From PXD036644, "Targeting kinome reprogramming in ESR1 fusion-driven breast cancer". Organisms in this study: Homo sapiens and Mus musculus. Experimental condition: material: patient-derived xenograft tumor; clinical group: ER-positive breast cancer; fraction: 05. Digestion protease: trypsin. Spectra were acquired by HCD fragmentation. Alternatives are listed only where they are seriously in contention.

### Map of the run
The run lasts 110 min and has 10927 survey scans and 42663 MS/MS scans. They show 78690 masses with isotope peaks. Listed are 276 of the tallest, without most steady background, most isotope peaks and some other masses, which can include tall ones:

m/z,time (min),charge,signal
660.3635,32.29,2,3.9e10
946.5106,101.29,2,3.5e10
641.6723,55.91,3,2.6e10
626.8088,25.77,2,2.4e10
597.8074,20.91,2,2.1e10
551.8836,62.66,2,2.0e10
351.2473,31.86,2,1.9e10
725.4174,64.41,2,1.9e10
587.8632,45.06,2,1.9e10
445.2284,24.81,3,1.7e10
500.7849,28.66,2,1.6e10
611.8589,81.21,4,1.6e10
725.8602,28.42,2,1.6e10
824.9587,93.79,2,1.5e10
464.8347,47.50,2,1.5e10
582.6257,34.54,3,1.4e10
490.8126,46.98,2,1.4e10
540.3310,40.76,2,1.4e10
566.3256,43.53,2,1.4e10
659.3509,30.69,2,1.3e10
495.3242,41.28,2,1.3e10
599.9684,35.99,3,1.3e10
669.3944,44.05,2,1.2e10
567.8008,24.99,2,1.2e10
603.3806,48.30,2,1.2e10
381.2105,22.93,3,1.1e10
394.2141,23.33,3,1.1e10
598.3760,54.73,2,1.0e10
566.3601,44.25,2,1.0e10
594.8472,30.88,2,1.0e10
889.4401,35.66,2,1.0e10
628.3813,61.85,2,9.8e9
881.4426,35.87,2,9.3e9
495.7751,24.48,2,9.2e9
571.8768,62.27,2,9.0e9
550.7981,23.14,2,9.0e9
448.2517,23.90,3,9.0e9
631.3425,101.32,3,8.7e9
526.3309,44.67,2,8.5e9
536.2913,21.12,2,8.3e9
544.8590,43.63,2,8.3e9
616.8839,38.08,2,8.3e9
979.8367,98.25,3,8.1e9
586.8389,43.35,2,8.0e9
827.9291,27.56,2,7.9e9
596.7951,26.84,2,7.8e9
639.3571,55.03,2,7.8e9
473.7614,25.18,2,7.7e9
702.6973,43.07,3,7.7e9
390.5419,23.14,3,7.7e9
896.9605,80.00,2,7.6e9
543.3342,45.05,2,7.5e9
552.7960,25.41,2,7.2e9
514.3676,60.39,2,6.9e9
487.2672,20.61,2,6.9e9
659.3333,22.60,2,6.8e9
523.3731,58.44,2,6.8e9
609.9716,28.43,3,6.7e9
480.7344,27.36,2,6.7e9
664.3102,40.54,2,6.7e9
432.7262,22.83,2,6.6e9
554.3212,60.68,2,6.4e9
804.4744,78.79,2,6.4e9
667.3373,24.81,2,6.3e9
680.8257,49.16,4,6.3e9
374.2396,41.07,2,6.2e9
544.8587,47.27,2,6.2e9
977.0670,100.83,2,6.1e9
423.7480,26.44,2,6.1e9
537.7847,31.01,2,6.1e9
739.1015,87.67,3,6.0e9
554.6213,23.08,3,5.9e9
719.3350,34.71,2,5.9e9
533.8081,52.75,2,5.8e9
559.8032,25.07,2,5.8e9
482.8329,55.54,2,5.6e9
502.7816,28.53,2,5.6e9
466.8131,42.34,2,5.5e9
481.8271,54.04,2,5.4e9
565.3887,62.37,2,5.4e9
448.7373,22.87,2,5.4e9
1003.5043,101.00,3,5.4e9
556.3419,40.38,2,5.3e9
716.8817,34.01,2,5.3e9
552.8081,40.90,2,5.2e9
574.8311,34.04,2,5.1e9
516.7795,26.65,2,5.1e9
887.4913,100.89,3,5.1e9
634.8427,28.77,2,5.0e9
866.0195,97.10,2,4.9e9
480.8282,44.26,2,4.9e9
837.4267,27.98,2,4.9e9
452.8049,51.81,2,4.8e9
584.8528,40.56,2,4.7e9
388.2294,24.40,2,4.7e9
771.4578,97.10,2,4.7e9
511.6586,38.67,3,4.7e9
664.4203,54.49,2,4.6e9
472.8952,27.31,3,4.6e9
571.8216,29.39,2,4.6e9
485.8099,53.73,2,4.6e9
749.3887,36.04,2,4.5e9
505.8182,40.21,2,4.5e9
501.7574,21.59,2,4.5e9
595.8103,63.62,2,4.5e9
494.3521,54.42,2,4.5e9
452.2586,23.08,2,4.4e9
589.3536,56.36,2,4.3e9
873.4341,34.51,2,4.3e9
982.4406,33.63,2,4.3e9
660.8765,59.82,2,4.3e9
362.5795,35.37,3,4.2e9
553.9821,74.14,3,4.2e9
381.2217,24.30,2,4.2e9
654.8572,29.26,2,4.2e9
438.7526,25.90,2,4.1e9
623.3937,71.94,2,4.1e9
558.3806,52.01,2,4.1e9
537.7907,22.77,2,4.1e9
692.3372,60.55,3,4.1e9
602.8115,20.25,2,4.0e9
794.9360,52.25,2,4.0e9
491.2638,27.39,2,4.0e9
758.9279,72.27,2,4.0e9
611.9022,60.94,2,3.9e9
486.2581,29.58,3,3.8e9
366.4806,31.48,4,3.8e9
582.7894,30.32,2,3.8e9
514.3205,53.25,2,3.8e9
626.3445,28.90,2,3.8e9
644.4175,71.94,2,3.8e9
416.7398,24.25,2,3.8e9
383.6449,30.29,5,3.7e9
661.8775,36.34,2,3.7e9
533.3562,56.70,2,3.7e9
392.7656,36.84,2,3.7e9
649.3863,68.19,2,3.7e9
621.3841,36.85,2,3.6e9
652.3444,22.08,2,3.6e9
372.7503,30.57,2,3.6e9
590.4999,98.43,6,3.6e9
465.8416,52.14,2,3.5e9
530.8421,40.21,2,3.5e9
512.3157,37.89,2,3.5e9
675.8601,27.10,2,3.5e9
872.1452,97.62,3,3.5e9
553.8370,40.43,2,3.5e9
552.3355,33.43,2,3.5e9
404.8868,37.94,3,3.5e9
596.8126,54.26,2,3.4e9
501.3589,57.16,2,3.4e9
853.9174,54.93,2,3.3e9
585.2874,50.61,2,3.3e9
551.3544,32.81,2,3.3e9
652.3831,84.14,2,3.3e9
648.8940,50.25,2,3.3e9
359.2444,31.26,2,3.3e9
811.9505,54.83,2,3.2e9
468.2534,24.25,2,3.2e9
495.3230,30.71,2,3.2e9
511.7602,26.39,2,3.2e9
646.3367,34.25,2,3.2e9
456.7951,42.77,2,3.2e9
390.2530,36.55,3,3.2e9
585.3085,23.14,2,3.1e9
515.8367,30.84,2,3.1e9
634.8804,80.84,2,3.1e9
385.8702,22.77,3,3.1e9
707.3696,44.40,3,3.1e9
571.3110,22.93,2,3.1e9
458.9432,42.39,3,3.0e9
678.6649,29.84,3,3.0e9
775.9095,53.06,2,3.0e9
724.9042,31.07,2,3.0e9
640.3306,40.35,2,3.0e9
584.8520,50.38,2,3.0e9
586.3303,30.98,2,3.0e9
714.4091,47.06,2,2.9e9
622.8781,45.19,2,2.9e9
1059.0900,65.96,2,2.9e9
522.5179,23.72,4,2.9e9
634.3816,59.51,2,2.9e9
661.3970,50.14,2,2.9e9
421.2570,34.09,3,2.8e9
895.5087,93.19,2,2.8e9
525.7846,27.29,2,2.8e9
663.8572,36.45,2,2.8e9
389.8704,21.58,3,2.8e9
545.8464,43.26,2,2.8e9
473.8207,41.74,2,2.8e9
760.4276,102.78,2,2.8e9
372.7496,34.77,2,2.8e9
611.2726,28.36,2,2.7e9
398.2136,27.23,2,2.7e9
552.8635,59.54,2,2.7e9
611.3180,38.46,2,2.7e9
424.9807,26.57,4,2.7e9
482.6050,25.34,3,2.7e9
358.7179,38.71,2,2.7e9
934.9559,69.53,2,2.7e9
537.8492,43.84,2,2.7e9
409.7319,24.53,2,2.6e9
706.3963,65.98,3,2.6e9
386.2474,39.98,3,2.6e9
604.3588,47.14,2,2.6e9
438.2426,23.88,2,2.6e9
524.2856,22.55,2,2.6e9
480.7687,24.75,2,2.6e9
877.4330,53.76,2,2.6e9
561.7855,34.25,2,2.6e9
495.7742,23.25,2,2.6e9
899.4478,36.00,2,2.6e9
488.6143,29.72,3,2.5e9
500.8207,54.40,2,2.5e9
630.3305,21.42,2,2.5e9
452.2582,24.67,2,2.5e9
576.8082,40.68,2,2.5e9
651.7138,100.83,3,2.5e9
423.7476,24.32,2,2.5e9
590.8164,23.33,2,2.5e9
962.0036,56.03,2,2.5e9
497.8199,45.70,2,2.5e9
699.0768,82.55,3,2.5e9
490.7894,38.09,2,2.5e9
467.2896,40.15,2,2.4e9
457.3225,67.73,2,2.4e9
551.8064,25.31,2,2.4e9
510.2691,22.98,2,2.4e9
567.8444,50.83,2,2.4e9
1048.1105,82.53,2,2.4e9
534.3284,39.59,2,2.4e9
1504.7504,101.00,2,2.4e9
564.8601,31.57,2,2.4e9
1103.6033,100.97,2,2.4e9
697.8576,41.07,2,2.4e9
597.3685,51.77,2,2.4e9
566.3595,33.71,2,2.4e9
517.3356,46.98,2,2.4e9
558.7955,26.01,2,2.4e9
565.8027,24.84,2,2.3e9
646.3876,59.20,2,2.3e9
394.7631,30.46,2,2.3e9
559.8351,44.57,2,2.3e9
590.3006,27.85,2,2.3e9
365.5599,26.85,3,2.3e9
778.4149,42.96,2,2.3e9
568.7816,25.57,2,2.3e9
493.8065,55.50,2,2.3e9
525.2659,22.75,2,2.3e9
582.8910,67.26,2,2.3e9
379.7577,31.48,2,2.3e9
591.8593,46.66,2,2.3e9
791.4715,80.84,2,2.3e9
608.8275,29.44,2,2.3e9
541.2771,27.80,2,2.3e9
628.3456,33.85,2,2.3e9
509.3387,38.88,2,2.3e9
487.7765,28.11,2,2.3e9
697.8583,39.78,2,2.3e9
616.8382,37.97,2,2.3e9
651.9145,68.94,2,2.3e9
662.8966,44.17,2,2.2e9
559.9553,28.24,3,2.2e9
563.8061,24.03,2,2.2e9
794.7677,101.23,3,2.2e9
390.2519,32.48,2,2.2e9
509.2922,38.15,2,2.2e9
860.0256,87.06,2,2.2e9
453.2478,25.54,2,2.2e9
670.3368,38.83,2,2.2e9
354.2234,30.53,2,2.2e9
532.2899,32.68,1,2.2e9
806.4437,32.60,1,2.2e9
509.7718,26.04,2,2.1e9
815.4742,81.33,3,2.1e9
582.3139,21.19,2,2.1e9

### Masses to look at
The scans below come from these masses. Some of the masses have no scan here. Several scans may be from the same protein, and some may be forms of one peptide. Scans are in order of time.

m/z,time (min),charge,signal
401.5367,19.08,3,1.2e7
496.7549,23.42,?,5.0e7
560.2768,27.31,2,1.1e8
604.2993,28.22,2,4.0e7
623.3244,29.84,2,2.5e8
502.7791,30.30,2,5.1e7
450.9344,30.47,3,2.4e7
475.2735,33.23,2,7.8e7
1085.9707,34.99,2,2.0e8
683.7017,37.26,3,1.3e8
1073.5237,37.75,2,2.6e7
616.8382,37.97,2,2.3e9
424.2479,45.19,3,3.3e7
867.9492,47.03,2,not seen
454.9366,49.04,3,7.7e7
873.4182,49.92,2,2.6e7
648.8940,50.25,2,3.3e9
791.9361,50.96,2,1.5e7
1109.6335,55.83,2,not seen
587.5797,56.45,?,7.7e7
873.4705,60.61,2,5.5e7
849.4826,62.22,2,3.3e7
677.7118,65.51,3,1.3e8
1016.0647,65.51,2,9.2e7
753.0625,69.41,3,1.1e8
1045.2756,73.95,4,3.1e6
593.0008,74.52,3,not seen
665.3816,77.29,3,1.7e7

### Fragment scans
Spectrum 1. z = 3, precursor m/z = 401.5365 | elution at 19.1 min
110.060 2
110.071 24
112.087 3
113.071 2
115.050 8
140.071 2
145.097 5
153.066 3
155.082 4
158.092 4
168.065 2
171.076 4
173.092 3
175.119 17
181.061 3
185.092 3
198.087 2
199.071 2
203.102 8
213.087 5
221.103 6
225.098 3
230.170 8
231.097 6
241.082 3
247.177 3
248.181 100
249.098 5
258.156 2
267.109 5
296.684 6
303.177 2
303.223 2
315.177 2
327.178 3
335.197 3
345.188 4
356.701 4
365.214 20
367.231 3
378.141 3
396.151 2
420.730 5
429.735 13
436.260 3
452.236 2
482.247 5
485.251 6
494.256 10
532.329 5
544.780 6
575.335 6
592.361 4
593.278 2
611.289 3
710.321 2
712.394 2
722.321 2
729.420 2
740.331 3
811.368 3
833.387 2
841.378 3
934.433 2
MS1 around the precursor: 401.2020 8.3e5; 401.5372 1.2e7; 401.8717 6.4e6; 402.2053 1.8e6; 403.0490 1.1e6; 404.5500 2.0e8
Assigned peaks: nothing assigned
Possible peptides: no peptide assigned

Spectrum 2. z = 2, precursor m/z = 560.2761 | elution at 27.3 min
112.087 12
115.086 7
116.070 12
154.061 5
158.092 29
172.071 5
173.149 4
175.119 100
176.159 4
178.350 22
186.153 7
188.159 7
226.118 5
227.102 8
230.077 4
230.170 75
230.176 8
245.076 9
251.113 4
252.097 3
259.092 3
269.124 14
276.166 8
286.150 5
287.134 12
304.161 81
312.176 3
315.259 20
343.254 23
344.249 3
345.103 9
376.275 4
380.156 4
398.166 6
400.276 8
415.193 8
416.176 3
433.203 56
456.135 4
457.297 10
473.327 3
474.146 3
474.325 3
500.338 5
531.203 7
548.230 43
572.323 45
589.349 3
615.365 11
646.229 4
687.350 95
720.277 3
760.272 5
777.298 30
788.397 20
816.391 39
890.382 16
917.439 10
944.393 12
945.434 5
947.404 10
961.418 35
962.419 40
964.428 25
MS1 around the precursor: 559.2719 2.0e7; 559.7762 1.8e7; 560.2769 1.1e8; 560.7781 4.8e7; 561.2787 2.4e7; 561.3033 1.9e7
Assigned peaks: 112.087 (immonium R-NH3), 158.092 (y1-NH3), 175.119 (y1), 230.077 (GGD internal), 230.170 (cleaved tag), 245.076 (DE internal), 259.092 (EE internal), 286.150 (y2-H2O), 287.134 (y2-NH3), 304.161 (y2), 315.259 (a1), 343.254 (b1), 345.103 (GGDD internal), 400.276 (b2), 415.193 (y3-H2O), 416.176 (y3-NH3), 433.203 (y3), 457.297 (b3), 531.203 (y4-NH3), 548.230 (y4), 572.323 (b4), 646.229 (y5-NH3), 687.350 (b5), 720.277 (y6), 760.272 (y7-NH3), 777.298 (y7), 788.397 (a6), 816.391 (b6), 917.439 (a7), 945.434 (b7)
Possible peptides:
- [TMT6plex]-LGGDDEER, probability 99%
From: Eukaryotic translation initiation factor 3 subunit A (Eif3a, P23116, Mus musculus)

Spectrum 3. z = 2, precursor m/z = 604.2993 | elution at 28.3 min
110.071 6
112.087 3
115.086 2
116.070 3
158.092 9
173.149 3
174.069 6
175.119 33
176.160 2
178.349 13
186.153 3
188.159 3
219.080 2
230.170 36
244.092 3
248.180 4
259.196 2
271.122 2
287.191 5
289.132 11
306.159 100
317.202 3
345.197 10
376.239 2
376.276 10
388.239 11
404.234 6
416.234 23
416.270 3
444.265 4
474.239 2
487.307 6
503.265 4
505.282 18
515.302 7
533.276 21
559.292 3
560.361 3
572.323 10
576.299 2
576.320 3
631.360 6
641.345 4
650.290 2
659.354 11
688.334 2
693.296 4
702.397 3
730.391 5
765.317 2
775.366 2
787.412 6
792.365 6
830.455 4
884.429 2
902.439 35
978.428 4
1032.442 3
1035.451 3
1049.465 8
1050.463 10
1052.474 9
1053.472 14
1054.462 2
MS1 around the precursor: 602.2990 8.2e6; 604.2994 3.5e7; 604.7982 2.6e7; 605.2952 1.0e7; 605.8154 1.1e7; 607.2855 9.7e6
Assigned peaks: 112.087 (immonium R-NH3), 158.092 (y1-NH3), 175.119 (y1), 230.170 (cleaved tag), 244.092 (AGD internal), 259.196 (a1), 287.191 (b1), 289.132 (y2-NH3), 306.159 (y2), 388.239 (a2), 416.234 (b2), 487.307 (a3), 515.302 (b3), 572.323 (b4), 631.360 (a5), 641.345 (b5-H2O), 659.354 (b5), 693.296 (y7), 702.397 (a6), 730.391 (b6), 787.412 (b7), 792.365 (y8), 884.429 (b8-H2O), 902.439 (b8)
Possible peptides:
- [TMT6plex]-GEVGSAGDMR, probability 99%
From: Estrogen receptor (ESR1, P03372)

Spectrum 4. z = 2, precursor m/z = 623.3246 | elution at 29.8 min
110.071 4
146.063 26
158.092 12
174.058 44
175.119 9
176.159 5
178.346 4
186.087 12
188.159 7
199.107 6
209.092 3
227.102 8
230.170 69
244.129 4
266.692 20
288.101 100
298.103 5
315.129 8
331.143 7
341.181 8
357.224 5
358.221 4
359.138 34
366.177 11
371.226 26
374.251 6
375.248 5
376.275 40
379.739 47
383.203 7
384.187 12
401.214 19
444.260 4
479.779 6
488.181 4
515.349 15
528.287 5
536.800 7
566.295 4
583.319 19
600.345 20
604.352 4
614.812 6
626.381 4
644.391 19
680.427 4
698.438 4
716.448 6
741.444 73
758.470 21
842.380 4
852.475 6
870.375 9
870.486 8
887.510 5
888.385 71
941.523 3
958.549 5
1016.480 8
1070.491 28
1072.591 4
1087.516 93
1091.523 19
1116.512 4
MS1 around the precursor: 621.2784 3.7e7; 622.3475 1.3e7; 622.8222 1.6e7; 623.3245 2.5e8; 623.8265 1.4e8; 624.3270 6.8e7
Assigned peaks: 146.063 (a1), 158.092 (NA-CO internal), 174.058 (b1), 186.087 (NA internal), 199.107 (EP-CO internal), 209.092 (EP-H2O internal), 227.102 (EP internal), 230.170 (cleaved tag), 288.101 (b2), 315.129 (NAE internal), 331.143 (a3), 359.138 (b3), 371.226 (y4-NH3(2+)), 376.275 (y1), 379.739 (y4(2+)), 383.203 (PER internal), 444.260 (y5(2+)), 479.779 (y6(2+)), 488.181 (b4), 515.349 (y2-NH3), 528.287 (y7-NH3(2+)), 536.800 (y7(2+)), 614.812 (parent-NH3(2+)), 644.391 (y3-NH3), 741.444 (y4-NH3), 758.470 (y4), 842.380 (a7), 870.375 (b7), 870.486 (y5-NH3), 887.510 (y5), 941.523 (y6-NH3), 958.549 (y6), 1072.591 (y7)
Possible peptides:
- [Acetyl]-MNAEPERK[TMT6plex], probability 99%
From: Biliverdin reductase A (BLVRA, P53004)

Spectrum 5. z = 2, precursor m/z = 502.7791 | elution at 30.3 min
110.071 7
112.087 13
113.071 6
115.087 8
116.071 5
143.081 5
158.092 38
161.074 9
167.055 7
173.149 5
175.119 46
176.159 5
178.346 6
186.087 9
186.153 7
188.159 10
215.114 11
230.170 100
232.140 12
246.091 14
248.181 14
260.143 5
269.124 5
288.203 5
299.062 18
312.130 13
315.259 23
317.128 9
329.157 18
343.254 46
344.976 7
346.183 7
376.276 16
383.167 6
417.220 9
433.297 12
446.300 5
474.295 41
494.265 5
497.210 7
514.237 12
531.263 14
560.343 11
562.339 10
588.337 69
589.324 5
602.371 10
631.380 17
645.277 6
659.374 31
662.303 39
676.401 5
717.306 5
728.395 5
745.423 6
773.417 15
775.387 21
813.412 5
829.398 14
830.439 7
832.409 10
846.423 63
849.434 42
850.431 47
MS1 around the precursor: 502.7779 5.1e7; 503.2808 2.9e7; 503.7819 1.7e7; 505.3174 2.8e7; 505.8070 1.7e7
Assigned peaks: 112.087 (immonium R-NH3), 158.092 (y1-NH3), 175.119 (y1), 186.087 (NA internal), 215.114 (y2-NH3), 230.170 (cleaved tag), 232.140 (y2), 246.091 (MN internal), 315.259 (a1), 317.128 (MNA internal), 329.157 (y3-NH3), 343.254 (b1), 346.183 (y3), 417.220 (y4), 446.300 (a2), 474.295 (b2), 494.265 (parent-NH3(2+)), 514.237 (y5-NH3), 531.263 (y5), 560.343 (a3), 588.337 (b3), 631.380 (a4), 645.277 (y6-NH3), 659.374 (b4), 662.303 (y6), 745.423 (a5), 773.417 (b5), 813.412 (b6-NH3), 830.439 (b6)
Possible peptides:
- [TMT6plex]-LMNANGR, probability 99%
From: Peptidyl-tRNA hydrolase (PTRH1, Q86Y79)

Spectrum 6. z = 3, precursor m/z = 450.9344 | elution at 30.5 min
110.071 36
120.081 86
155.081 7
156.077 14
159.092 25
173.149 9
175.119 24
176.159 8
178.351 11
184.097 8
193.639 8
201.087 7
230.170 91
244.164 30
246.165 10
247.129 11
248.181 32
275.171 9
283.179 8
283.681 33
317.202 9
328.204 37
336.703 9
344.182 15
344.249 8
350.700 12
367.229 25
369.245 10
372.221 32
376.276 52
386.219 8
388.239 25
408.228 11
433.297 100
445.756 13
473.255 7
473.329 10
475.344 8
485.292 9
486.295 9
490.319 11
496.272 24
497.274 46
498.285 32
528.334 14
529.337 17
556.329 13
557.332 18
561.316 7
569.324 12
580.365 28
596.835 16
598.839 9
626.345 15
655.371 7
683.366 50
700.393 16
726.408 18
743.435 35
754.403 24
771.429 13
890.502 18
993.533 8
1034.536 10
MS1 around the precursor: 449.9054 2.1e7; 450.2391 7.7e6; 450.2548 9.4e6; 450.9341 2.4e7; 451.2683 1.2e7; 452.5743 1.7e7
Assigned peaks: 120.081 (immonium F), 193.639 (b1(2+)), 230.170 (cleaved tag), 350.700 (b5(2+)), 376.276 (y1), 386.219 (b6(2+)), 433.297 (y2), 498.285 (b2-NH3), 569.324 (b3-NH3), 580.365 (y3), 626.345 (b4-NH3), 683.366 (b5-NH3), 700.393 (b5), 743.435 (a6), 754.403 (b6-NH3), 771.429 (b6)
Possible peptides:
- [TMT6plex]-REAGGAFGK[TMT6plex], probability 99%
From: ATPase inhibitor, mitochondrial (Atp5if1, O35143, Mus musculus)

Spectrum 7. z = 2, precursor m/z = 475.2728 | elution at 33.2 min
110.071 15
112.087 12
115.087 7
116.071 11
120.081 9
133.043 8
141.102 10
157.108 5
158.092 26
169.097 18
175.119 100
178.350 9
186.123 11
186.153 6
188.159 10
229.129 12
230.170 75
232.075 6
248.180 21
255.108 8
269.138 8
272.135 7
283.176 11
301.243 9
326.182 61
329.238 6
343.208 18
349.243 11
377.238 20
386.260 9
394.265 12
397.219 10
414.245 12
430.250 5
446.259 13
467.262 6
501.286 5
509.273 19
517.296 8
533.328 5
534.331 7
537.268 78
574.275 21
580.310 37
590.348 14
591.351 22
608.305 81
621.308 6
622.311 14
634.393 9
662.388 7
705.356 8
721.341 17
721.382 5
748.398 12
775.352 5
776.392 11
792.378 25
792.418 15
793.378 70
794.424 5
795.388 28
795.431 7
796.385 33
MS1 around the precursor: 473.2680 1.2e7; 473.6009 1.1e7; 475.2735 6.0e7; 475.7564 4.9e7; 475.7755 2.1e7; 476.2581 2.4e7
Assigned peaks: 112.087 (immonium R-NH3), 120.081 (immonium F), 157.108 (y1-H2O), 158.092 (y1-NH3), 175.119 (y1), 230.170 (cleaved tag), 272.135 (y2-NH3), 301.243 (a1), 329.238 (b1), 386.260 (b2), 533.328 (b3), 590.348 (b4), 621.308 (y6)
Possible peptides:
- [TMT6plex]-VGFGANR, probability 95%
From: Protein GOLM2 (GOLM2, Q6P4E1)

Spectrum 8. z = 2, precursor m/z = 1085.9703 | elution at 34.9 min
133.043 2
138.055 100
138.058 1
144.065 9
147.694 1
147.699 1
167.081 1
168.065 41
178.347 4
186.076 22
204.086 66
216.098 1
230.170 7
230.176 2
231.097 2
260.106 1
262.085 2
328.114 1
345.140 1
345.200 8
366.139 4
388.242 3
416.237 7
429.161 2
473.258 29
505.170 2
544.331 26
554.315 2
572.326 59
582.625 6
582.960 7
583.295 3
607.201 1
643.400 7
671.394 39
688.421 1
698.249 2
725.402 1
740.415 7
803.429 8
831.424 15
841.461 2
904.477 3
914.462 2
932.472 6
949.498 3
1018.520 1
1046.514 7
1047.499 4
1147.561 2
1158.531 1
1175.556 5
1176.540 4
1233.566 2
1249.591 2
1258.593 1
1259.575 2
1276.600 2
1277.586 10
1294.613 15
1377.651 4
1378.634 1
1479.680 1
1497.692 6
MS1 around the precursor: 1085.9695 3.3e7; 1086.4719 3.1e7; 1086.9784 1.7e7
Assigned peaks: nothing assigned
Possible peptides: not identified

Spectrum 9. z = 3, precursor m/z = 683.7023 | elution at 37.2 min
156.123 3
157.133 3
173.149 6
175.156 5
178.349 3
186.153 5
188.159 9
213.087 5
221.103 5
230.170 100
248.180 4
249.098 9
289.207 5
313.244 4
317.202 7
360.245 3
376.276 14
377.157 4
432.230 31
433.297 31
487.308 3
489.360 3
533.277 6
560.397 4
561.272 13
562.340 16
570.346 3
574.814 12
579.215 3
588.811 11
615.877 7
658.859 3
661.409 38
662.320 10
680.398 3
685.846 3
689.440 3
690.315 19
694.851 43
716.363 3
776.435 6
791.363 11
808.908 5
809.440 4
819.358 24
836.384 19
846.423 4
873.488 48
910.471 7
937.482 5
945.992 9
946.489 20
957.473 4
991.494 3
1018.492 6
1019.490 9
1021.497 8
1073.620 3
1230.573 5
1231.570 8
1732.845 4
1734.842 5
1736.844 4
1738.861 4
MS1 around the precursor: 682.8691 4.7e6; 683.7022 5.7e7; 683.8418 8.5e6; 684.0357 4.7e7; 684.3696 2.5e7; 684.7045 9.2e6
Assigned peaks: 213.087 (PD internal), 230.170 (cleaved tag), 289.207 (a1), 317.202 (b1), 376.276 (y1), 432.230 (b2), 433.297 (y2), 487.308 (EK[TMT6plex] internal), 533.277 (a3), 561.272 (b3), 562.340 (y3), 570.346 (K[TMT6plex]PD internal), 588.811 (b6(2+)), 615.877 (y7(2+)), 661.409 (y4), 662.320 (a4), 680.398 (y8(2+)), 685.846 (b8-H2O(2+)), 690.315 (b4), 694.851 (b8(2+)), 776.435 (y5), 791.363 (a5), 808.908 (b10(2+)), 809.440 (y10(2+)), 819.358 (b5), 873.488 (y6)
Possible peptides:
- [TMT6plex]-SDEEEK[TMT6plex]PDVEGK[TMT6plex], probability 99%
From: Transcription elongation factor A protein-like 3 (TCEAL3, Q969E4)

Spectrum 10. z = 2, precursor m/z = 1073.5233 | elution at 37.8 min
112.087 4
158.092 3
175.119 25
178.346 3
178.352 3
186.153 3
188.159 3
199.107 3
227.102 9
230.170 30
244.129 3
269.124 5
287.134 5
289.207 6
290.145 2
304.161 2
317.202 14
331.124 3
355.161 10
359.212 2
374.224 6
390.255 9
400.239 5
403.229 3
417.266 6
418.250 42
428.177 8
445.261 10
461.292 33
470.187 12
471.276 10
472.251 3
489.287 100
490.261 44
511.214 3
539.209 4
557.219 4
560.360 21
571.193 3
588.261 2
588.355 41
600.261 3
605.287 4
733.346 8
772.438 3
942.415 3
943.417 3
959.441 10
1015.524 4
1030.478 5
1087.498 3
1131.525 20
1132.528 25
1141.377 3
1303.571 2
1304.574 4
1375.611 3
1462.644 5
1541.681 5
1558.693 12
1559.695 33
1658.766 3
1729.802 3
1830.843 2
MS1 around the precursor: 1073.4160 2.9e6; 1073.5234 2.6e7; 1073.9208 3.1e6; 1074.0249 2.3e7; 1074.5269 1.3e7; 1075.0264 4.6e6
Assigned peaks: 112.087 (immonium R-NH3), 158.092 (y1-NH3), 175.119 (y1), 199.107 (PE-CO internal), 227.102 (PE internal), 230.170 (cleaved tag), 287.134 (y2-NH3), 289.207 (a1), 304.161 (y2), 317.202 (b1), 331.124 (QDS internal), 355.161 (PEQ internal), 390.255 (a2), 400.239 (b2-H2O), 403.229 (y3), 418.250 (b2), 428.177 (PSAGD internal), 461.292 (a3), 470.187 (PEQD internal), 471.276 (b3-H2O), 472.251 (y4-H2O), 489.287 (b3), 490.261 (y4), 557.219 (PEQDS internal), 560.360 (a4), 588.261 (y5-NH3), 588.355 (b4), 605.287 (y5), 733.346 (y6), 772.438 (b6), 942.415 (y8-NH3), 943.417 (y8-NH3 13C), 959.441 (y8), 1015.524 (b9), 1030.478 (y9), 1131.525 (y10), 1132.528 (y10 13C), 1303.571 (y12), 1304.574 (y12 13C), 1541.681 (y15-NH3), 1558.693 (y15)
Possible peptides:
- [TMT6plex]-STAVPSAGDTAPEQDSVER, probability 99%
From: Chromosome transmission fidelity protein 18 homolog (CHTF18, Q8WVB6)

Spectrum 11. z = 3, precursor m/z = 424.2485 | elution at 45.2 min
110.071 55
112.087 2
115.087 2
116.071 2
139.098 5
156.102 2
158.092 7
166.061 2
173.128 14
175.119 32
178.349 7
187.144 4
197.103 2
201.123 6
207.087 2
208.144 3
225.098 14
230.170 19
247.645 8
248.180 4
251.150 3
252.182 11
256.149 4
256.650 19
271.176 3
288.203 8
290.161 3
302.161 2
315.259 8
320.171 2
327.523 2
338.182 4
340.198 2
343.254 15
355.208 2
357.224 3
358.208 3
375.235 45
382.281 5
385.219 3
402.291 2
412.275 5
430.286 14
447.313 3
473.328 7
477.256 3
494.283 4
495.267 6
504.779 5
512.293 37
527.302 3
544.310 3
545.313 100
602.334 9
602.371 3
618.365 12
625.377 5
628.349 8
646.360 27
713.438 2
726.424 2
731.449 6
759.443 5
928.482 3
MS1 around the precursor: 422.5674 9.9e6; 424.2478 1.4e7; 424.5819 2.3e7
Assigned peaks: 110.071 (immonium H), 112.087 (immonium R-NH3), 158.092 (y1-NH3), 173.128 (SL-CO internal), 175.119 (y1), 197.103 (HS-CO internal), 201.123 (SL internal), 207.087 (HS-H2O internal), 225.098 (HS internal), 230.170 (cleaved tag), 247.645 (y4-H2O(2+)), 251.150 (LH internal), 256.650 (y4(2+)), 271.176 (y2-NH3), 288.203 (y2), 315.259 (a1), 320.171 (LHS-H2O internal), 338.182 (LHS internal), 343.254 (b1), 357.224 (y3-H2O), 358.208 (y3-NH3), 375.235 (y3), 402.291 (a2), 412.275 (b2-H2O), 430.286 (b2), 494.283 (y4-H2O), 495.267 (y4-NH3), 512.293 (y4), 527.302 (b3-H2O), 545.313 (b3), 618.365 (a4), 625.377 (y5), 628.349 (b4-H2O), 646.360 (b4), 726.424 (y6), 731.449 (a5), 759.443 (b5), 928.482 (y8)
Possible peptides:
- [TMT6plex]-LSDTLHSLR, probability 99%
From: Chromosome transmission fidelity protein 18 homolog (CHTF18, Q8WVB6)

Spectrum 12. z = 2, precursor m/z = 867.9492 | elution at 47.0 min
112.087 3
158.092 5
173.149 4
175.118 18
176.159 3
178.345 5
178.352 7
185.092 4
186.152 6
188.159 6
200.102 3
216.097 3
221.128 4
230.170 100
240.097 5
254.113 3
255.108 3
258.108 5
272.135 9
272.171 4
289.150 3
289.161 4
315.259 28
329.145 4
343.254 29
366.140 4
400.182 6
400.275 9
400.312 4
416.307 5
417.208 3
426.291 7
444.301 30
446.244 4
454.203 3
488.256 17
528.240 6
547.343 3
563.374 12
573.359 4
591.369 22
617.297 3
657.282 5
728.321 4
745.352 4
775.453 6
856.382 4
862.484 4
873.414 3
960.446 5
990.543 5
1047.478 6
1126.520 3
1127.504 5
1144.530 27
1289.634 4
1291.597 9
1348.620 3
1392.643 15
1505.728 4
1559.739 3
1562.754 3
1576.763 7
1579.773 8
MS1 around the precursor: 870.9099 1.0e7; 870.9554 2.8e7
Assigned peaks: 112.087 (immonium R-NH3), 158.092 (y1-NH3), 175.118 (y1), 185.092 (PS internal), 200.102 (AQ internal), 216.097 (SQ internal), 230.170 (cleaved tag), 240.097 (QE-H2O internal), 258.108 (QE internal), 272.135 (y2-NH3), 289.161 (y2), 315.259 (a1), 329.145 (QEA internal), 343.254 (b1), 400.182 (PSSQ internal), 416.307 (a2), 426.291 (b2-H2O), 444.301 (b2), 488.256 (y4), 528.240 (PSSQQ internal), 563.374 (a3), 573.359 (b3-H2O), 591.369 (b3), 617.297 (y5), 657.282 (PSSQQE internal), 745.352 (y6), 775.453 (b5), 856.382 (y7-NH3), 862.484 (b6), 873.414 (y7), 960.446 (y8), 990.543 (b7), 1047.478 (y9), 1126.520 (y10-H2O), 1127.504 (y10-NH3), 1144.530 (y10), 1291.597 (y11), 1392.643 (y12)
Possible peptides:
- [TMT6plex]-ITFPSSQQEAQNR, probability 99%
From: Chromosome transmission fidelity protein 18 homolog (CHTF18, Q8WVB6)

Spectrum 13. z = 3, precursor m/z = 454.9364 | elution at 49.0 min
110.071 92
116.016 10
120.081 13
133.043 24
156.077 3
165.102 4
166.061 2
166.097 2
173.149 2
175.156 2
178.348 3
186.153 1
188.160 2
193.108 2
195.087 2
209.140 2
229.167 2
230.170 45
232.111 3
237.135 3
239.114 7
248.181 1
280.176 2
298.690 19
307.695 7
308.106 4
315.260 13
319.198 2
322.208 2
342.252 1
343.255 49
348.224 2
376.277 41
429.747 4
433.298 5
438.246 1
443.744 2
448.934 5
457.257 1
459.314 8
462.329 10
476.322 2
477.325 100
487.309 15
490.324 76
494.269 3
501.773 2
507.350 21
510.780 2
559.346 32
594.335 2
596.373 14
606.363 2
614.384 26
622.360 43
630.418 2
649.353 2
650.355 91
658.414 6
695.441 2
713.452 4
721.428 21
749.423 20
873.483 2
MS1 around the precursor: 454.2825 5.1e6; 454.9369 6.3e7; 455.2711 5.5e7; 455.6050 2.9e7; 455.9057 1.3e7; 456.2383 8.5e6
Assigned peaks: 110.071 (immonium H), 120.081 (immonium F), 133.043 (immonium C(cam)), 209.140 (VH-CO internal), 230.170 (cleaved tag), 237.135 (VH internal), 239.114 (HT internal), 298.690 (y3-H2O(2+)), 307.695 (y3(2+)), 308.106 (FC[Carbamidomethyl] internal), 315.260 (a1), 343.255 (b1), 348.224 (y4-H2O(2+)), 376.277 (y1), 443.744 (b5(2+)), 448.934 (parent-H2O(3+)), 459.314 (y2-H2O), 462.329 (a2), 477.325 (y2), 490.324 (b2), 494.269 (b6(2+)), 501.773 (y6-H2O(2+)), 510.780 (y6(2+)), 596.373 (y3-H2O), 614.384 (y3), 622.360 (a3), 650.355 (b3), 695.441 (y4-H2O), 713.452 (y4), 721.428 (a4), 749.423 (b4), 873.483 (y5)
Possible peptides:
- [TMT6plex]-LFC[Carbamidomethyl]VHTK[TMT6plex], probability 99%
From: Enhancer of mRNA-decapping protein 4 (EDC4, Q6P2E9)

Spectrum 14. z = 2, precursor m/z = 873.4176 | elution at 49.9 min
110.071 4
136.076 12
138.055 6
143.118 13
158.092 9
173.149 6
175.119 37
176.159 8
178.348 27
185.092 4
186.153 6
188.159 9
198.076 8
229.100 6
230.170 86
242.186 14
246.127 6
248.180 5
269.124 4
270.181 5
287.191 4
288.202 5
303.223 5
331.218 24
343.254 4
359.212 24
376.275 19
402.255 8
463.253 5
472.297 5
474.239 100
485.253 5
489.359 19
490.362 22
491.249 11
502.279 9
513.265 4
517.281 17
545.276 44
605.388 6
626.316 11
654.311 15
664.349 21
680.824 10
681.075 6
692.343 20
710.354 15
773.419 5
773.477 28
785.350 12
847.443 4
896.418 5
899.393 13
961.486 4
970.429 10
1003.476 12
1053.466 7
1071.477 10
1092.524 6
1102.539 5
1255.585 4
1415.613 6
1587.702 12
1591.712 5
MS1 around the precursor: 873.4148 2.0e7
Assigned peaks: 136.076 (immonium Y), 158.092 (y1-NH3), 175.119 (y1), 230.170 (cleaved tag), 288.202 (y2), 303.223 (a1), 331.218 (b1), 463.253 (a2), 491.249 (b2), 626.316 (a3), 654.311 (b3), 785.350 (b4), 847.443 (y7), 899.393 (b5), 961.486 (y8), 970.429 (b6), 1053.466 (b7-H2O), 1071.477 (b7), 1092.524 (y9), 1255.585 (y10), 1415.613 (y11)
Possible peptides:
- [TMT6plex]-TC[Carbamidomethyl]YMNATVQC[Carbamidomethyl]IR, probability 99%
From: Ubiquitin carboxyl-terminal hydrolase 14 (USP14, P54578)

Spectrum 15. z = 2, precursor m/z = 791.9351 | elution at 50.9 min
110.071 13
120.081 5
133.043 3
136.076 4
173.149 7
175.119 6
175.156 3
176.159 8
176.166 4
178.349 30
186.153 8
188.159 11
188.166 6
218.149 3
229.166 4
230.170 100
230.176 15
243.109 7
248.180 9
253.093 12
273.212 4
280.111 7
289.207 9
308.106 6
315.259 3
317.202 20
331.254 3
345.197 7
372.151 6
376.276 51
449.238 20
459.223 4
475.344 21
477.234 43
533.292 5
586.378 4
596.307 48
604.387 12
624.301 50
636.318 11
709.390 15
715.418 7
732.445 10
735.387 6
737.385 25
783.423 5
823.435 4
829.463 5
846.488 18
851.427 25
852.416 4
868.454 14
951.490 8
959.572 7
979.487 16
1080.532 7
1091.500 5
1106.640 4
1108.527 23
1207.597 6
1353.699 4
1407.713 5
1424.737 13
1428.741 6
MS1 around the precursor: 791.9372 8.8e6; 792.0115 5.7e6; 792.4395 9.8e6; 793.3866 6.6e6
Assigned peaks: 120.081 (immonium F), 133.043 (immonium C(cam)), 230.170 (cleaved tag), 243.109 (NQ internal), 280.111 (C[Carbamidomethyl]F-CO internal), 289.207 (a1), 308.106 (C[Carbamidomethyl]F internal), 317.202 (b1), 372.151 (NQE internal), 376.276 (y1), 449.238 (a2), 459.223 (b2-H2O), 475.344 (y2), 477.234 (b2), 586.378 (y3-H2O), 596.307 (a3), 604.387 (y3), 624.301 (b3), 709.390 (a4), 715.418 (y4-NH3), 732.445 (y4), 737.385 (b4), 783.423 (parent-NH3(2+)), 823.435 (a5), 829.463 (y5-NH3), 846.488 (y5), 851.427 (b5), 951.490 (a6), 959.572 (y6), 979.487 (b6), 1080.532 (a7), 1091.500 (b7-NH3), 1106.640 (y7), 1108.527 (b7), 1207.597 (b8)
Possible peptides:
- [TMT6plex]-SC[Carbamidomethyl]FINQEVK[TMT6plex], probability 99%
From: Ubiquitin carboxyl-terminal hydrolase 14 (USP14, P54578)

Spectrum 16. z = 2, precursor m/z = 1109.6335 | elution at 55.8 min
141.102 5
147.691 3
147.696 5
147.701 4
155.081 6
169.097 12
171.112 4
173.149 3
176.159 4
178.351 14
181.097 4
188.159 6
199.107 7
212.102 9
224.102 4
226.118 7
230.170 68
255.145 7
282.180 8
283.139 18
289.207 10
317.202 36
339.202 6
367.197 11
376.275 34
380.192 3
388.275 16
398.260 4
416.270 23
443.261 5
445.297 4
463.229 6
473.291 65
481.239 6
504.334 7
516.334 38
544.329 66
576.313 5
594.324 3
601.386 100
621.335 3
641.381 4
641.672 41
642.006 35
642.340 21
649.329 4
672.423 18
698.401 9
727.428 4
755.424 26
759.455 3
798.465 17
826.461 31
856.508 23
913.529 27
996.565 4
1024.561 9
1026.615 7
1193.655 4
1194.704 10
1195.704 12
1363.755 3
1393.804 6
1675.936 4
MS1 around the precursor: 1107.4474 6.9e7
Assigned peaks: 141.102 (AP-CO internal), 155.081 (PG internal), 169.097 (AP internal), 171.112 (LG internal), 181.097 (PT-H2O internal), 199.107 (PT internal), 212.102 (PGG internal), 226.118 (PQ internal), 230.170 (cleaved tag), 282.180 (PAL internal), 283.139 (GAPG internal), 289.207 (a1), 317.202 (b1), 339.202 (PALG internal), 367.197 (APTP internal), 376.275 (y1), 380.192 (PGGAP internal), 388.275 (a2), 398.260 (b2-H2O), 416.270 (b2), 445.297 (a3), 473.291 (b3), 481.239 (PSAPQ internal), 504.334 (y2), 516.334 (a4), 544.329 (b4), 601.386 (y3), 641.381 (b5), 672.423 (y4), 698.401 (b6), 727.428 (a7), 755.424 (b7), 759.455 (y5), 798.465 (a8), 826.461 (b8), 856.508 (y6), 913.529 (y7), 996.565 (a10), 1024.561 (b10), 1026.615 (y8), 1194.704 (y10), 1195.704 (y10 13C)
Possible peptides:
- [TMT6plex]-SVGAPGGAPTPALGPSAPQK[TMT6plex], probability 99%
From: Isoform 2 of NHS-like protein 3 (NHSL3, Q9P206-2) (or a close relative)

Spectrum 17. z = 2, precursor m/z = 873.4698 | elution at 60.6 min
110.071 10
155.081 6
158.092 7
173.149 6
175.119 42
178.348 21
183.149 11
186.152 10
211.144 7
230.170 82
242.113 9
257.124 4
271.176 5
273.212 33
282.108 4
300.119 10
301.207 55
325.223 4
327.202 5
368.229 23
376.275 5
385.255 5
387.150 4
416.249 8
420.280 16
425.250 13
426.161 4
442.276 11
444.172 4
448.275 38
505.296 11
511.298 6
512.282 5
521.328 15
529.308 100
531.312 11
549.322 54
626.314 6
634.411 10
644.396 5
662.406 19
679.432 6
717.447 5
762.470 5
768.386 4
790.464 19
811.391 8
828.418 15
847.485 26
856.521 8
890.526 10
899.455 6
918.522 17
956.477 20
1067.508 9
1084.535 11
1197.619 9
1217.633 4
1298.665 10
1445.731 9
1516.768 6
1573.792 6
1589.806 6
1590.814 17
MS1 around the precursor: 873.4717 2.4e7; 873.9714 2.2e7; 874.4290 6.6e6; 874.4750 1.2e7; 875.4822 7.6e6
Assigned peaks: 155.081 (GP internal), 158.092 (y1-NH3), 175.119 (y1), 183.149 (PL-CO internal), 211.144 (PL internal), 230.170 (cleaved tag), 242.113 (SGP internal), 257.124 (QGA internal), 271.176 (y2-NH3), 273.212 (a1), 282.108 (PSD-H2O internal), 300.119 (PSD internal), 301.207 (b1), 368.229 (y3-NH3), 385.255 (y3), 387.150 (PSDS internal), 420.280 (a2), 425.250 (y4-NH3), 442.276 (y4), 444.172 (PSDSG internal), 448.275 (b2), 511.298 (y5-H2O), 512.282 (y5-NH3), 521.328 (a3), 529.308 (y5), 531.312 (b3-H2O), 549.322 (b3), 634.411 (a4), 644.396 (b4-H2O), 662.406 (b4), 762.470 (a5), 790.464 (b5), 811.391 (y8-NH3), 828.418 (y8), 847.485 (b6), 890.526 (a7), 899.455 (y9), 918.522 (b7), 956.477 (y10), 1067.508 (y11-NH3), 1084.535 (y11), 1197.619 (y12), 1217.633 (b10), 1298.665 (y13), 1445.731 (y14)
Possible peptides:
- [TMT6plex]-AFTIQGAPSDSGPLR, probability 99%
From: Amphiphysin (AMPH, P49418)

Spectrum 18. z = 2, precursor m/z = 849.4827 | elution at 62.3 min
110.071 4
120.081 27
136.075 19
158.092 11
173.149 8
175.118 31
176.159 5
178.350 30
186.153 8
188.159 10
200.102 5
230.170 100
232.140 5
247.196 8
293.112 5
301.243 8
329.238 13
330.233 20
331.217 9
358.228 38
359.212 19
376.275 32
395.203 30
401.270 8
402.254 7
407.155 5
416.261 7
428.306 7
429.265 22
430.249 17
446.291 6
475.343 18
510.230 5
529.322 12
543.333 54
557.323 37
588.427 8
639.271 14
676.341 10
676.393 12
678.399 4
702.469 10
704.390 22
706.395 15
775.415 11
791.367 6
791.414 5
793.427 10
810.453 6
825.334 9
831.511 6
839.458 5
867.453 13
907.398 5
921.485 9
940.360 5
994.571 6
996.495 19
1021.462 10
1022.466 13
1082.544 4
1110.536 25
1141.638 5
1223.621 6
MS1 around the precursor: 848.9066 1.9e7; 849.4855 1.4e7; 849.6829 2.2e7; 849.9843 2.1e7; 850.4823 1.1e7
Assigned peaks: 120.081 (immonium F), 136.075 (immonium Y), 230.170 (cleaved tag), 330.233 (a1), 358.228 (b1), 376.275 (y1), 401.270 (a2), 407.155 (YEN internal), 416.261 (y5(2+)), 429.265 (b2), 475.343 (y2), 510.230 (AQFY internal), 529.322 (a3), 557.323 (b3), 588.427 (y3), 676.393 (a4), 702.469 (y4), 704.390 (b4), 831.511 (y5), 839.458 (a5), 867.453 (b5), 994.571 (y6), 996.495 (b6), 1082.544 (a7), 1110.536 (b7), 1141.638 (y7), 1223.621 (b8)
Possible peptides:
- [TMT6plex]-QAQFYENIVK[TMT6plex], probability 99%
From: Dedicator of cytokinesis protein 1 (DOCK1, Q14185)
Likely interfering peptide: [TMT6plex]-EAVFDDDMEQLR (2+), giving 175.118 (y1), 430.249 (b2), 676.341 (y5), 791.367 (y6), 791.414 (b5), 1021.462 (b7)

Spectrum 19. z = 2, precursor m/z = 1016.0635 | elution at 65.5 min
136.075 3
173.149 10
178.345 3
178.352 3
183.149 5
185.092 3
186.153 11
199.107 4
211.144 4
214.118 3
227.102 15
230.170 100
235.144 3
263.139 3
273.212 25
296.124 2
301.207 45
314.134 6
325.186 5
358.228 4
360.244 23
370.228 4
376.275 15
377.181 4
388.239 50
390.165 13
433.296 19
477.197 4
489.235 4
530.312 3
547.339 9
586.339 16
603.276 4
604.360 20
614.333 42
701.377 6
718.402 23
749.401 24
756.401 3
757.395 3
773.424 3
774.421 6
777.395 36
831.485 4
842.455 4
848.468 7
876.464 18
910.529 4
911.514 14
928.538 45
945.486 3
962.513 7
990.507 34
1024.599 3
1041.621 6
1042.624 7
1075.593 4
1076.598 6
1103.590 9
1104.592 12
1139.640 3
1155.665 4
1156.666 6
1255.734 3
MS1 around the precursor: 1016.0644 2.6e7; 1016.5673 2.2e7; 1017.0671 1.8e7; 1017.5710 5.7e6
Assigned peaks: 136.075 (immonium Y), 183.149 (LP-CO internal), 185.092 (SP internal), 199.107 (PE-CO internal), 211.144 (LP internal), 214.118 (VN internal), 227.102 (PE internal), 230.170 (cleaved tag), 235.144 (YV-CO internal), 263.139 (YV internal), 273.212 (a1), 296.124 (SPE-H2O internal), 301.207 (b1), 314.134 (SPE internal), 325.186 (NLP internal), 360.244 (a2), 370.228 (b2-H2O), 376.275 (y1), 377.181 (YVN internal), 388.239 (b2), 390.165 (PEY internal), 433.296 (y2), 477.197 (SPEY internal), 489.235 (PEYV internal), 530.312 (y3-NH3), 547.339 (y3), 586.339 (a4), 603.276 (PEYVN internal), 604.360 (y4), 614.333 (b4), 701.377 (y5-NH3), 718.402 (y5), 749.401 (a5), 777.395 (b5), 831.485 (y6), 848.468 (a6), 876.464 (b6), 911.514 (y7-NH3), 928.538 (y7), 962.513 (a7), 990.507 (b7), 1024.599 (y8-NH3), 1041.621 (y8), 1042.624 (y8 13C), 1075.593 (a8), 1103.590 (b8), 1155.665 (y9), 1156.666 (y9 13C)
Possible peptides:
- [TMT6plex]-ASPEYVNLPINGNGK[TMT6plex], probability 99%
From: Glutathione S-transferase P (GSTP1, P09211)

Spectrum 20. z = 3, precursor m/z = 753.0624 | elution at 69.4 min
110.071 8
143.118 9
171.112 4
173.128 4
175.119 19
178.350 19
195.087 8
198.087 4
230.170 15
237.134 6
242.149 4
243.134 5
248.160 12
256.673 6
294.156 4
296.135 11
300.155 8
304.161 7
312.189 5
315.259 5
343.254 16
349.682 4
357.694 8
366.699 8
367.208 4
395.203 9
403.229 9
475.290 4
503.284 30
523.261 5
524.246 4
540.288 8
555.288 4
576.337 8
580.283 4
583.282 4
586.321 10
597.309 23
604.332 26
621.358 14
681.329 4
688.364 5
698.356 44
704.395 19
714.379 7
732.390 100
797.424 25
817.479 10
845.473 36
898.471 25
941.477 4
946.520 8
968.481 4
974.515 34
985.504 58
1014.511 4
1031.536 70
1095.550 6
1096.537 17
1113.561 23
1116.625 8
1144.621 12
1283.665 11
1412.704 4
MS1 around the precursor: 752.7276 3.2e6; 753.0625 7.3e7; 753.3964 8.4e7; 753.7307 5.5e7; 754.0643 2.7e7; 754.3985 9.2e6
Assigned peaks: 110.071 (immonium H), 143.118 (GL-CO internal), 171.112 (GL internal), 175.119 (y1), 195.087 (GH internal), 230.170 (cleaved tag), 237.134 (HV internal), 242.149 (QL internal), 243.134 (LE internal), 294.156 (GHV internal), 296.135 (TGH internal), 300.155 (LEG internal), 304.161 (y2), 315.259 (a1), 343.254 (b1), 349.682 (y6(2+)), 395.203 (VTGH internal), 403.229 (y3), 475.290 (a2), 503.284 (b2), 523.261 (y4-NH3), 540.288 (y4), 576.337 (a3), 580.283 (y5-NH3), 586.321 (b3-H2O), 597.309 (y5), 604.332 (b3), 681.329 (y6-NH3), 698.356 (y6), 704.395 (a4), 714.379 (b4-H2O), 732.390 (b4), 797.424 (y7), 817.479 (a5), 845.473 (b5), 898.471 (y8), 946.520 (a6), 968.481 (y9-NH3), 974.515 (b6), 985.504 (y9), 1014.511 (b7-NH3), 1031.536 (b7), 1095.550 (y10-H2O), 1096.537 (y10-NH3), 1113.561 (y10), 1116.625 (a8), 1144.621 (b8), 1283.665 (y12), 1412.704 (y13)
Possible peptides:
- [TMT6plex]-LC[Carbamidomethyl]TQLEGLQSTVTGHVER, probability 99%
From: Enhancer of mRNA-decapping protein 4 (EDC4, Q6P2E9)

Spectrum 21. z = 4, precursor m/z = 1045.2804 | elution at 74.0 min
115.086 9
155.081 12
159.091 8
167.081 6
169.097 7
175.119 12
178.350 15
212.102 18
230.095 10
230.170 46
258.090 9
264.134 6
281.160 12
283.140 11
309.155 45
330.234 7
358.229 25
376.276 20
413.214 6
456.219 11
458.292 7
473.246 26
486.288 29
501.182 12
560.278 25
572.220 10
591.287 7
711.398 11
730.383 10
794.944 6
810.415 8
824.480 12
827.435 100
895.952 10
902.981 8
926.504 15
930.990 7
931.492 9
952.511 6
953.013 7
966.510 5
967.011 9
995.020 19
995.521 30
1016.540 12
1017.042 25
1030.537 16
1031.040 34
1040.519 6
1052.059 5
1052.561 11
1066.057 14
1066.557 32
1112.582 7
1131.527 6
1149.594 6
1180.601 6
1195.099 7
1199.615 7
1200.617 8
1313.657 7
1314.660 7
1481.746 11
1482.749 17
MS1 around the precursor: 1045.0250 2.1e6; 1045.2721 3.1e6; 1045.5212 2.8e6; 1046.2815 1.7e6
Assigned peaks: 155.081 (PG internal), 159.091 (immonium W), 169.097 (AP internal), 175.119 (y1), 212.102 (PN internal), 230.095 (PC[Carbamidomethyl]-CO internal), 230.170 (cleaved tag), 258.090 (PC[Carbamidomethyl] internal), 283.140 (NPA internal), 309.155 (PPN internal), 330.234 (a1), 358.229 (b1), 456.219 (y5-NH3), 458.292 (a2), 473.246 (y5), 486.288 (b2), 560.278 (y6), 591.287 (PPNPAN internal), 711.398 (b4), 730.383 (y8), 810.415 (y9-NH3), 824.480 (b5), 827.435 (y9), 926.504 (y10), 930.990 (b16(2+)), 931.492 (b16(2+) 13C), 966.510 (b17(2+)), 967.011 (b17(2+) 13C), 995.020 (b18(2+)), 995.521 (b18(2+) 13C), 1030.537 (b19(2+)), 1031.040 (b19(2+) 13C), 1040.519 (parent-H2O(4+)), 1066.057 (b20(2+)), 1066.557 (b20(2+) 13C), 1112.582 (y11), 1199.615 (y12), 1200.617 (y12 13C), 1313.657 (y13), 1314.660 (y13 13C), 1481.746 (y15), 1482.749 (y15 13C)
Possible peptides:
- [TMT6plex]-QQPQLPRPPTTGGSEGAGAAPC[Carbamidomethyl]PPNPANSWVPGLSPGGSR at M+1, probability 85%
- [TMT6plex]-QQPQLPRPPTTGGSEGAGAAPC[Carbamidomethyl]PPN[Deamidated]PANSWVPGLSPGGSR, probability 5%
The 1 Da shift has two readings: isotope or deamidation.
From: Isoform 2 of NHS-like protein 3 (NHSL3, Q9P206-2) (or a close relative)

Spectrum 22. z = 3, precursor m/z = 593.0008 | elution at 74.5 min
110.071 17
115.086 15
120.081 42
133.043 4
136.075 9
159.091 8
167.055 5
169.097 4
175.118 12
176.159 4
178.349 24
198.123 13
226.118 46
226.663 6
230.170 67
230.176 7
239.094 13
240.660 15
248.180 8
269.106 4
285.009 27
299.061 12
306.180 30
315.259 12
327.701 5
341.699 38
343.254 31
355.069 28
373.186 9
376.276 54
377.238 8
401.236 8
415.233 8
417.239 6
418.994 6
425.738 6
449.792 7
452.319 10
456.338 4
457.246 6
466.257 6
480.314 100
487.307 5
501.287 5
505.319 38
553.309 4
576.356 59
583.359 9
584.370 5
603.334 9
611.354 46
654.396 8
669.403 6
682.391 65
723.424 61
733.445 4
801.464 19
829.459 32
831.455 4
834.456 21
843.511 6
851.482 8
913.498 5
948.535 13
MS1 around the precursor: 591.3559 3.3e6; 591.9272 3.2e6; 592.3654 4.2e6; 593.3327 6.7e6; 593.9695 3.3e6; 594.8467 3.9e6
Assigned peaks: 110.071 (immonium H), 120.081 (immonium F), 198.123 (PQ-CO internal), 226.118 (PQ internal), 230.170 (cleaved tag), 240.660 (b2(2+)), 269.106 (HM internal), 306.180 (b3(2+)), 315.259 (a1), 341.699 (b4(2+)), 343.254 (b1), 373.186 (FPQ internal), 376.276 (y1), 415.233 (b5(2+)), 417.239 (y5-H2O(2+)), 452.319 (a2), 466.257 (y6-NH3(2+)), 480.314 (b2), 487.307 (y2-H2O), 505.319 (y2), 576.356 (y3), 583.359 (a3), 611.354 (b3), 654.396 (a4), 682.391 (b4), 723.424 (y4), 801.464 (a5), 829.459 (b5), 834.456 (y5-NH3), 851.482 (y5), 948.535 (y6)
Possible peptides:
- [TMT6plex]-LHMAFPQFAEK[TMT6plex], probability 99%
From: Ubiquitin carboxyl-terminal hydrolase 14 (USP14, P54578)

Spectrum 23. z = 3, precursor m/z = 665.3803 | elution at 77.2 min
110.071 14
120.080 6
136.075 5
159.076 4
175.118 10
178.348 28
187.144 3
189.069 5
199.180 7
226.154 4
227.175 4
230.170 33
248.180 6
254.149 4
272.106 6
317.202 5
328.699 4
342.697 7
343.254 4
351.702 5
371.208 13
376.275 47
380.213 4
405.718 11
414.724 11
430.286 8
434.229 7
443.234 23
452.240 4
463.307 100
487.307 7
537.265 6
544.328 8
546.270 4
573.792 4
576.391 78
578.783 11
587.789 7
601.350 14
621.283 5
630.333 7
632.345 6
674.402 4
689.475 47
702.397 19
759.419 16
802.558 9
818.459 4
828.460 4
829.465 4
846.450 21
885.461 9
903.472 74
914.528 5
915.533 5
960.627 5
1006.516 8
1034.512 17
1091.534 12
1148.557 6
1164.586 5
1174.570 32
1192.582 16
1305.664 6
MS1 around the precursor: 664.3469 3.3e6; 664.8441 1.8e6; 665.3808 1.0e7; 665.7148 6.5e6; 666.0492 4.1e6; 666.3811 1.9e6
Assigned peaks: nothing assigned
Possible peptides: not identified

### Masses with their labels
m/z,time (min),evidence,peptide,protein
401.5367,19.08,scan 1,unknown,-
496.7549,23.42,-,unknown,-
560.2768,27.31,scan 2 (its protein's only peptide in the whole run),[TMT6plex]-LGGDDEER,Eif3a (rests on one peptide)
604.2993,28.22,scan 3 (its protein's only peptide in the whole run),[TMT6plex]-GEVGSAGDMR,ESR1 (rests on one peptide)
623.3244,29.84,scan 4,[Acetyl]-MNAEPERK[TMT6plex],BLVRA
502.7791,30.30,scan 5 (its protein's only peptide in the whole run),[TMT6plex]-LMNANGR,PTRH1 (rests on one peptide)
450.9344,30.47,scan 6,[TMT6plex]-REAGGAFGK[TMT6plex],Atp5if1
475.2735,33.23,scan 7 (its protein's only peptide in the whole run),[TMT6plex]-VGFGANR,GOLM2 (rests on one peptide)
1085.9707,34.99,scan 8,unknown,-
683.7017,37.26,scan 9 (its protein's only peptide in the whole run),[TMT6plex]-SDEEEK[TMT6plex]PDVEGK[TMT6plex],TCEAL3 (rests on one peptide)
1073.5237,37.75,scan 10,[TMT6plex]-STAVPSAGDTAPEQDSVER,CHTF18
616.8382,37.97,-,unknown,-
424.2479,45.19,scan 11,[TMT6plex]-LSDTLHSLR,CHTF18
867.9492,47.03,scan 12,[TMT6plex]-ITFPSSQQEAQNR,CHTF18
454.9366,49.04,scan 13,[TMT6plex]-LFC[Carbamidomethyl]VHTK[TMT6plex],EDC4
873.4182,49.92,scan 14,[TMT6plex]-TC[Carbamidomethyl]YMNATVQC[Carbamidomethyl]IR,USP14
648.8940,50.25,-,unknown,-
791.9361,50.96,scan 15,[TMT6plex]-SC[Carbamidomethyl]FINQEVK[TMT6plex],USP14
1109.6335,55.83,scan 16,[TMT6plex]-SVGAPGGAPTPALGPSAPQK[TMT6plex],NHSL3 (or a close relative)
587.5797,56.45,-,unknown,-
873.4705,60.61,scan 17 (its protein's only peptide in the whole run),[TMT6plex]-AFTIQGAPSDSGPLR,AMPH (rests on one peptide)
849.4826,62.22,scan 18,[TMT6plex]-QAQFYENIVK[TMT6plex],DOCK1
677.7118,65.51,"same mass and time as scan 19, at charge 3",[TMT6plex]-ASPEYVNLPINGNGK[TMT6plex],GSTP1
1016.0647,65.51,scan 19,[TMT6plex]-ASPEYVNLPINGNGK[TMT6plex],GSTP1
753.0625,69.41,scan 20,[TMT6plex]-LC[Carbamidomethyl]TQLEGLQSTVTGHVER,EDC4
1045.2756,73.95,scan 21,[TMT6plex]-QQPQLPRPPTTGGSEGAGAAPC[Carbamidomethyl]PPNPANSWVPGLSPGGSR at M+1,NHSL3 (or a close relative)
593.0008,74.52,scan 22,[TMT6plex]-LHMAFPQFAEK[TMT6plex],USP14
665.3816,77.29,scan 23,unknown,-

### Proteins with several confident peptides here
- Scans 10, 11 and 12: 3 peptides of Chromosome transmission fidelity protein 18 homolog (CHTF18, Q8WVB6). These scans cover residues 245-253, 717-729 and 924-942 of its 975 residues.
- Scans 13 and 20: 2 peptides of Enhancer of mRNA-decapping protein 4 (EDC4, Q6P2E9). These scans cover residues 508-514 and 975-992 of its 1401 residues.
- Scans 14, 15 and 22: 3 peptides of Ubiquitin carboxyl-terminal hydrolase 14 (USP14, P54578). These scans cover residues 113-124, 179-189 and 276-284 of its 494 residues.
- Scans 16 and 21: 2 peptides of Isoform 2 of NHS-like protein 3 (NHSL3, Q9P206-2). These scans cover residues 529-568 and 891-910 of its 1094 residues. Each could also come from a close relative.